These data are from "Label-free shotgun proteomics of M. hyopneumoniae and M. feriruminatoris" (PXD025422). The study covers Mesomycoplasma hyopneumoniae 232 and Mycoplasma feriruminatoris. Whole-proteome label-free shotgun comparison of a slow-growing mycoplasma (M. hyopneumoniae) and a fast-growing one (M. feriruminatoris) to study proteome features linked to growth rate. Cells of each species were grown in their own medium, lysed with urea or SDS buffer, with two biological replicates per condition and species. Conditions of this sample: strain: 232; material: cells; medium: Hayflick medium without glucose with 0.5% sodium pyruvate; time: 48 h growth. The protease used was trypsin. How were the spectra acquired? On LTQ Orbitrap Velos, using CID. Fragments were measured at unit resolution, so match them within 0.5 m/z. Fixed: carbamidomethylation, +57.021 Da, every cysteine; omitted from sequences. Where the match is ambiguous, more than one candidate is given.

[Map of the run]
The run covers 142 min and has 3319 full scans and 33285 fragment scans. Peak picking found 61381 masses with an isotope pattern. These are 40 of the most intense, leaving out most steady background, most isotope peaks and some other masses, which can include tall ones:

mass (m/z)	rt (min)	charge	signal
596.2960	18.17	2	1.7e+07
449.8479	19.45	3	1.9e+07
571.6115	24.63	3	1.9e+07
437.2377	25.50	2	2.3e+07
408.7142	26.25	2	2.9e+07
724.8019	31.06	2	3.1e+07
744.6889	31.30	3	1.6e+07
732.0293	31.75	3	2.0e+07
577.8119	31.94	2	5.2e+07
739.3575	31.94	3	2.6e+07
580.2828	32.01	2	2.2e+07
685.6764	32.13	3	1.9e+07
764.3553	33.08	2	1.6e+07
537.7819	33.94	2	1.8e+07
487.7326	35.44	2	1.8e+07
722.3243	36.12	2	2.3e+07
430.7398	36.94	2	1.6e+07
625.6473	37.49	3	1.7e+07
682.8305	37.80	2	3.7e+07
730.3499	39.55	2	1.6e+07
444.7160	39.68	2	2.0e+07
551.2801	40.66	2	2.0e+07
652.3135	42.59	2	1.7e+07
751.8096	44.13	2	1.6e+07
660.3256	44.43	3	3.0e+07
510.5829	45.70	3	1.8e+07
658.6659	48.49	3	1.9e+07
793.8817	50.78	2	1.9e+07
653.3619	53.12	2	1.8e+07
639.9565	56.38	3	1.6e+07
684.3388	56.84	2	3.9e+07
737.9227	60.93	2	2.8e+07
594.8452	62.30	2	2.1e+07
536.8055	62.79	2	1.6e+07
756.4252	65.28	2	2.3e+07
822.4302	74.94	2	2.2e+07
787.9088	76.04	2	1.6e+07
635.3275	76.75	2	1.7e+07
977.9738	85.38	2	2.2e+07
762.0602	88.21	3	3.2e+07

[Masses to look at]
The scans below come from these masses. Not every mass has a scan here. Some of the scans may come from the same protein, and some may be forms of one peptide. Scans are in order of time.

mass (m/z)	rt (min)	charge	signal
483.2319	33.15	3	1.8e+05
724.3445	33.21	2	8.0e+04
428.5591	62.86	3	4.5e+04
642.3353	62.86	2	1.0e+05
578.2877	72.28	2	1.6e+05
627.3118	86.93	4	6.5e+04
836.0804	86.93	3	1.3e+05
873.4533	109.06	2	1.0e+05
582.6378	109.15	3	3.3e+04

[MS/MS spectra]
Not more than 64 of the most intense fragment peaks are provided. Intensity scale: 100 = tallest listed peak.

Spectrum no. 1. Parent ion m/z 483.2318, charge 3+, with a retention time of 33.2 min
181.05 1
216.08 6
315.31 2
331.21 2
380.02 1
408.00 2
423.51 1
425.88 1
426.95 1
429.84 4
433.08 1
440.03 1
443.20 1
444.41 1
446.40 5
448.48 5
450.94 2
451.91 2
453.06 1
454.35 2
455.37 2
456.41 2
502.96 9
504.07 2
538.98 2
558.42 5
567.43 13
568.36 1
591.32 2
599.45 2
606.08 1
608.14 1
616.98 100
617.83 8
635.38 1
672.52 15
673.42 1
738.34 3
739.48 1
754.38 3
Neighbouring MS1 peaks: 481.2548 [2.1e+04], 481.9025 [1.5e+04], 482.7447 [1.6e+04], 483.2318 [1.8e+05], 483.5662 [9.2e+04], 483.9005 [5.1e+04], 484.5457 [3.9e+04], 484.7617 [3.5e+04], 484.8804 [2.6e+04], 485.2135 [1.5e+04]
Top hit: SQVEIHYDQNSK (prob. 0.99)
From: Methionine adenosyltransferase (metK, Q600K5, Mesomycoplasma hyopneumoniae)
Interpreted peaks:
446.40,y7++
502.96,y8++
558.42,y9-H2O++
567.43,y9++
616.98,y10++
754.38,y6+

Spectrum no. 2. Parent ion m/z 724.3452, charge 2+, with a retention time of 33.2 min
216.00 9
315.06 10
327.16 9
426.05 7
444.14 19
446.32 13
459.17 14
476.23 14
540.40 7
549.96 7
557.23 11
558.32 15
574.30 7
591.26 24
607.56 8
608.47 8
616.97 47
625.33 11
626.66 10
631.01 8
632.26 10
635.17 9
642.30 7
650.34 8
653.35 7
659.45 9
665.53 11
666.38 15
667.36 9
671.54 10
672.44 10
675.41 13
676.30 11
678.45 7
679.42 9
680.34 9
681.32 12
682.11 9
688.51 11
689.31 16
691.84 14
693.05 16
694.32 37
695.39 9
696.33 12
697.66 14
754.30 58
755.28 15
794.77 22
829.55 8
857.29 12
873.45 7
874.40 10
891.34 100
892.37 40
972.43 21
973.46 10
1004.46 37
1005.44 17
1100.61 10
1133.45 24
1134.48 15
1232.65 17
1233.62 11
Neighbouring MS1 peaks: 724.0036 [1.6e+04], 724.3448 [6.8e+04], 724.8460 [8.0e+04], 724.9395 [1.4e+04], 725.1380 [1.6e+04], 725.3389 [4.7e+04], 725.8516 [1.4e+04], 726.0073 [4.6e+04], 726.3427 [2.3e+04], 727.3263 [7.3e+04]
Same neutral mass as scan 1, in a different charge state and at about the same time. Recurring here: scan 1's y6+, y7++ and y10++.
Top hit: SQVEIHYDQNSK (prob. 0.99)
From: Methionine adenosyltransferase (metK, Q600K5, Mesomycoplasma hyopneumoniae)
Interpreted peaks:
216.00,b2+
315.06,b3+
426.05,b4-H2O+
444.14,b4+
446.32,y7++
459.17,y4-NH3+
476.23,y4+
540.40,b5-NH3+
557.23,b5+
574.30,y5-NH3+
591.26,y5+
616.97,y10++
642.30,b11-H2O++
666.38,a6+
694.32,b6+
695.39,b6+ isotope
754.30,y6+
755.28,y6+ isotope
829.55,a7+
857.29,b7+
873.45,y7-H2O+
891.34,y7+
892.37,y7+ isotope
972.43,b8+
973.46,b8+ isotope
1004.46,y8+
1005.44,y8+ isotope
1100.61,b9+
1133.45,y9+
1134.48,y9+ isotope
1232.65,y10+
1233.62,y10+ isotope

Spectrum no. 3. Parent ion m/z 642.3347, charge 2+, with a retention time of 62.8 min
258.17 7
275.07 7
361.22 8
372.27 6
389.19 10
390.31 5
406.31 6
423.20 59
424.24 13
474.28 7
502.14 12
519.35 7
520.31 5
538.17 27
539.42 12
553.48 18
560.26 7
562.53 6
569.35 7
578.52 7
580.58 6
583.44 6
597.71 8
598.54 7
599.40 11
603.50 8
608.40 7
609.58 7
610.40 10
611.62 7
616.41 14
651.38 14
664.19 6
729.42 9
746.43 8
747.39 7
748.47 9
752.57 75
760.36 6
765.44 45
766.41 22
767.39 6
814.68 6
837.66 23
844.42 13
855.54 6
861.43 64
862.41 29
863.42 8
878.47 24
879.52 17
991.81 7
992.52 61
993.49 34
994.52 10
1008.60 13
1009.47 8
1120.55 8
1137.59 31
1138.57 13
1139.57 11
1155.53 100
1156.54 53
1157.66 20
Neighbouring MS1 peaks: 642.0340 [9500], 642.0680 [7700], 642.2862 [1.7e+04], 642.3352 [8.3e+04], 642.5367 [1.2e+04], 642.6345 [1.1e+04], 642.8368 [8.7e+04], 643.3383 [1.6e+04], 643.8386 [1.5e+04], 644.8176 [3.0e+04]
Top hit: KYNLNIDFEK (prob. 0.99)
From: Methionine adenosyltransferase (metK, Q600K5, Mesomycoplasma hyopneumoniae)
Interpreted peaks:
258.17,y2-H2O+
275.07,b2-NH3+
389.19,b3-NH3+
406.31,b3+
423.20,y3+
424.24,y3+ isotope
502.14,b4-NH3+
519.35,b4+
538.17,y4+
578.52,y9++
616.41,b5-NH3+
651.38,y5+
729.42,b6-NH3+
746.43,b6+
765.44,y6+
766.41,y6+ isotope
844.42,b7-NH3+
861.43,b7+
862.41,b7+ isotope
878.47,y7+
879.52,y7+ isotope
992.52,y8+
993.49,y8+ isotope
1008.60,b8+
1009.47,b8+ isotope
1120.55,b9-NH3+
1137.59,b9+
1155.53,y9+
1156.54,y9+ isotope

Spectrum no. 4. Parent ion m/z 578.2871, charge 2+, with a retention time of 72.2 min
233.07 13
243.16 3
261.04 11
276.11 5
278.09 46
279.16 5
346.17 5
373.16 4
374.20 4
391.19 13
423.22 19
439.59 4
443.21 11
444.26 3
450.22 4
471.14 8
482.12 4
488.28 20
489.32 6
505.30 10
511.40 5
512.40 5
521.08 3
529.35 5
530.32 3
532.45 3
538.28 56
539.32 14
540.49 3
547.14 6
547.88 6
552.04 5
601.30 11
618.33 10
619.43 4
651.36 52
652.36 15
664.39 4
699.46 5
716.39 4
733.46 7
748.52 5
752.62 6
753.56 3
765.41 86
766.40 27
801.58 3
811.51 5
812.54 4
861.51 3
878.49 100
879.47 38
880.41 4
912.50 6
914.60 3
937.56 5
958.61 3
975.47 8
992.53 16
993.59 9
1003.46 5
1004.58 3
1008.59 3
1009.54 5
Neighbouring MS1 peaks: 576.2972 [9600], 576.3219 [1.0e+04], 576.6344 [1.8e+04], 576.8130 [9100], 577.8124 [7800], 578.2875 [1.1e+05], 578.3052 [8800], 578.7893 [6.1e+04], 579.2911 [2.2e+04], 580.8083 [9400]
Compared with scan 3, this peptide measures about 128.10 Da lighter. The peaks in common include scan 3's y3+, y4+, y5+, y6+, y7+ and y8+. Moved by the same mass: that scan's b3+ to 278.09 (b2+ here), b4+ to 391.19 (b3+ here), b6+ to 618.33 (b5+ here), b7+ to 733.46 (b6+ here), b9+ to 1009.54 (b8+ here).
Top hit: YNLNIDFEK (prob. 0.99)
From: Methionine adenosyltransferase (metK, Q600K5, Mesomycoplasma hyopneumoniae)
Interpreted peaks:
261.04,b2-NH3+
276.11,y2+
278.09,b2+
373.16,b3-H2O+
391.19,b3+
423.22,y3+
488.28,b4-NH3+
489.32,b4-NH3+ isotope
505.30,b4+
538.28,y4+
539.32,y4+ isotope
601.30,b5-NH3+
618.33,b5+
619.43,b5+ isotope
651.36,y5+
652.36,y5+ isotope
716.39,b6-NH3+
733.46,b6+
765.41,y6+
766.40,y6+ isotope
861.51,y7-NH3+
878.49,y7+
879.47,y7+ isotope
975.47,y8-NH3+
992.53,y8+
993.59,y8+ isotope
1009.54,b8+

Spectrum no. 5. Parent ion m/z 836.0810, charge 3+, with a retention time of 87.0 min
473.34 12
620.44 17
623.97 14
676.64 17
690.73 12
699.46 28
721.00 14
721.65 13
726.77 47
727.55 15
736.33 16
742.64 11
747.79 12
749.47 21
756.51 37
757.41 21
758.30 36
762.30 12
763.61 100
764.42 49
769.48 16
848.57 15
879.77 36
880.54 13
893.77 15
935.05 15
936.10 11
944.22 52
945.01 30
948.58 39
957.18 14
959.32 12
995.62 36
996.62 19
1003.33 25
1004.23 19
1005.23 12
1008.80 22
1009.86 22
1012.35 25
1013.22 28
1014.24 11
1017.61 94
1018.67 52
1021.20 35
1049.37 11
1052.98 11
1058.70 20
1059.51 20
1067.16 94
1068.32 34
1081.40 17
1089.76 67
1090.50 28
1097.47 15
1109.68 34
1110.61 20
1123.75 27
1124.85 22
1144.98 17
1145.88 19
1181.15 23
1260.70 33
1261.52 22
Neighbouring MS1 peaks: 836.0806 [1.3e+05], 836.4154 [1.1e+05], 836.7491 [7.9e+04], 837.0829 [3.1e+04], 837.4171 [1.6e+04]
Top hit: SIQHQQNFNYHNFVEFVINK (prob. 0.99)
From: Methionine adenosyltransferase (metK, Q600K5, Mesomycoplasma hyopneumoniae)
Interpreted peaks:
473.34,y4+
620.44,y5+
623.97,y10++
699.46,b11++
726.77,y17+++
749.47,y6+
756.51,b12++
848.57,y7+
879.77,b14++
944.22,b15++
957.18,y15++
995.62,y8+
996.62,y8+ isotope
1017.61,b16++
1021.20,y16++
1067.16,b17++
1089.76,y17++
1097.47,b9+
1109.68,y9+
1110.61,y9+ isotope
1123.75,b18++
1260.70,b10+
1261.52,b10+ isotope

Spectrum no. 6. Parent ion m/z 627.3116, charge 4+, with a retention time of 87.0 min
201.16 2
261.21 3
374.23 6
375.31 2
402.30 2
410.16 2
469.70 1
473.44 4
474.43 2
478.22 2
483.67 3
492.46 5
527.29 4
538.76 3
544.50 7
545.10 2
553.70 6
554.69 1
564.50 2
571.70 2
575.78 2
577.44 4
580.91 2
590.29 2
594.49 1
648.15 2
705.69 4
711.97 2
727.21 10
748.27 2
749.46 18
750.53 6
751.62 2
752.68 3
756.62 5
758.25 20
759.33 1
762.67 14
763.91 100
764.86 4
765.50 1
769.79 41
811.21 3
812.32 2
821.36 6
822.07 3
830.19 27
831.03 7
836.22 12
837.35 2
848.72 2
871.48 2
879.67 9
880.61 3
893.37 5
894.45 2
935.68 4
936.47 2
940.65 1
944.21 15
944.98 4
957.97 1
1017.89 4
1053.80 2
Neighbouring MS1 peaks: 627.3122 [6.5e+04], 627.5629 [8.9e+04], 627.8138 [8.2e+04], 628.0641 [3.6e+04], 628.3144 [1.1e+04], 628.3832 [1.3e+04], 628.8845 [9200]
Same neutral mass as scan 5, at another charge and at about the same time. The peaks in common include that scan's b12++, b14++, b15++, y4+ and y6+.
Top hit: SIQHQQNFNYHNFVEFVINK (prob. 0.99)
From: Methionine adenosyltransferase (metK, Q600K5, Mesomycoplasma hyopneumoniae)
Interpreted peaks:
261.21,y2+
374.23,y3+
375.31,y3+ isotope
473.44,y4+
492.46,b8++
749.46,y6+
750.53,y6+ isotope
756.62,b12++
762.67,y12++
769.79,y18+++
830.19,b13++
836.22,y13++ or b7+
879.67,b14++
944.21,b15++

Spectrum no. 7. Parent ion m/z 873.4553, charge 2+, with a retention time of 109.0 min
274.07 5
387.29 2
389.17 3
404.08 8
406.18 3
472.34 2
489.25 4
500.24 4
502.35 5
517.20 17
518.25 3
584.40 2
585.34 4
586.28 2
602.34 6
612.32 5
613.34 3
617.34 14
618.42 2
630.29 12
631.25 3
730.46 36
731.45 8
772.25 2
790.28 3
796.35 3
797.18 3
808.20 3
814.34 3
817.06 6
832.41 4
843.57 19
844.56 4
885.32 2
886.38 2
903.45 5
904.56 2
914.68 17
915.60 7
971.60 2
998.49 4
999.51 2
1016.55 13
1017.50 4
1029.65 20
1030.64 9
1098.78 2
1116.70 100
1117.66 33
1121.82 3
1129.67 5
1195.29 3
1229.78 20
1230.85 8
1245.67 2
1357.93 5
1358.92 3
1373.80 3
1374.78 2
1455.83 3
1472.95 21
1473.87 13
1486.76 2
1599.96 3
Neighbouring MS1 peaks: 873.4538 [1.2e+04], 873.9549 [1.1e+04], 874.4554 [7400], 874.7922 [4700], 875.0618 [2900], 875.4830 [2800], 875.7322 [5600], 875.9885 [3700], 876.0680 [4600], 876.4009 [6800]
Top hit: ICDQISDAILDEILK (prob. 0.99)
From: Methionine adenosyltransferase (metK, Q600K5, Mesomycoplasma hyopneumoniae)
Interpreted peaks:
274.07,b2+
389.17,b3+
489.25,a4+
500.24,b4-NH3+
502.35,y4+
517.20,b4+
518.25,b4+ isotope
602.34,a5+
612.32,b5-H2O+
617.34,y5+
618.42,y5+ isotope
630.29,b5+
631.25,b5+ isotope
730.46,y6+
731.45,y6+ isotope
814.34,b7-H2O+
817.06,y14++
832.41,b7+
843.57,y7+
844.56,y7+ isotope
903.45,b8+
904.56,b8+ isotope
914.68,y8+
915.60,y8+ isotope
998.49,b9-H2O+
1016.55,b9+
1017.50,b9+ isotope
1029.65,y9+
1030.64,y9+ isotope
1116.70,y10+
1117.66,y10+ isotope
1129.67,b10+
1229.78,y11+
1230.85,y11+ isotope
1357.93,y12+
1358.92,y12+ isotope
1373.80,b12+
1374.78,b12+ isotope
1455.83,y13-NH3+
1472.95,y13+
1473.87,y13+ isotope
1486.76,b13+
1599.96,b14+

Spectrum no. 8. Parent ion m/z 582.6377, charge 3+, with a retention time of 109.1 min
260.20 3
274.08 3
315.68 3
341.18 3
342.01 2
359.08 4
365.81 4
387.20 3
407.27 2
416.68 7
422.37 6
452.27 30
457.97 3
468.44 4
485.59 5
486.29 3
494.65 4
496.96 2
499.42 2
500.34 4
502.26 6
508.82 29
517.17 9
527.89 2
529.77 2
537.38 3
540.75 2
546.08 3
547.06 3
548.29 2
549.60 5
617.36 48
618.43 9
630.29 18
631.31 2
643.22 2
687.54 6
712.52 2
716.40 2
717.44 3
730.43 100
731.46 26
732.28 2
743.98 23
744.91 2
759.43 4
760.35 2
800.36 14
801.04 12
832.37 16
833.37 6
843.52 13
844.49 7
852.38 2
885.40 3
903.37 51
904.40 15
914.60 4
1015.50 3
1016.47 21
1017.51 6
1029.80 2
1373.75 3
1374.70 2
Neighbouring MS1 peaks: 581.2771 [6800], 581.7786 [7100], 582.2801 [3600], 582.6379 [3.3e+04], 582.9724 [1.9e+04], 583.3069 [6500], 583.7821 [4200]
Same neutral mass as scan 7, in a different charge state and at about the same time. Shared peaks include that scan's b8+, b9+, b12+, y4+, y5+, y6+, y7+ and y8+.
Top hit: ICDQISDAILDEILK (prob. 0.99)
From: Methionine adenosyltransferase (metK, Q600K5, Mesomycoplasma hyopneumoniae)
Interpreted peaks:
260.20,y2+
274.08,b2+
365.81,y6++
416.68,b7++
422.37,y7++
452.27,b8++
457.97,y8++
502.26,y4+
508.82,b9++
517.17,b4+
617.36,y5+
618.43,y5+ isotope
630.29,b5+
631.31,b5+ isotope
712.52,y6-H2O+
717.44,b6+
730.43,y6+
731.46,y6+ isotope
743.98,b13++
800.36,b14++
832.37,b7+
833.37,b7+ isotope
843.52,y7+
844.49,y7+ isotope
885.40,b8-H2O+
903.37,b8+
904.40,b8+ isotope
914.60,y8+
1016.47,b9+
1017.51,b9+ isotope
1373.75,b12+
1374.70,b12+ isotope

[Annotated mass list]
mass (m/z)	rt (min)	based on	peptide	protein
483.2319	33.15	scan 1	SQVEIHYDQNSK	metK
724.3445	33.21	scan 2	SQVEIHYDQNSK	metK
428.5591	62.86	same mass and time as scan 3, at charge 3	KYNLNIDFEK	metK
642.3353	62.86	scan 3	KYNLNIDFEK	metK
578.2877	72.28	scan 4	YNLNIDFEK	metK
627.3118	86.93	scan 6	SIQHQQNFNYHNFVEFVINK	metK
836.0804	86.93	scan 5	SIQHQQNFNYHNFVEFVINK	metK
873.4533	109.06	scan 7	ICDQISDAILDEILK	metK
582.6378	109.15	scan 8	ICDQISDAILDEILK	metK

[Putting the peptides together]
- Scans 1, 2, 3, 4, 5, 6, 7 and 8: 5 peptides of Methionine adenosyltransferase (metK, Q600K5, Mesomycoplasma hyopneumoniae). These scans cover residues 20-34, 160-171, 180-199 and 207-216 of its 378 residues.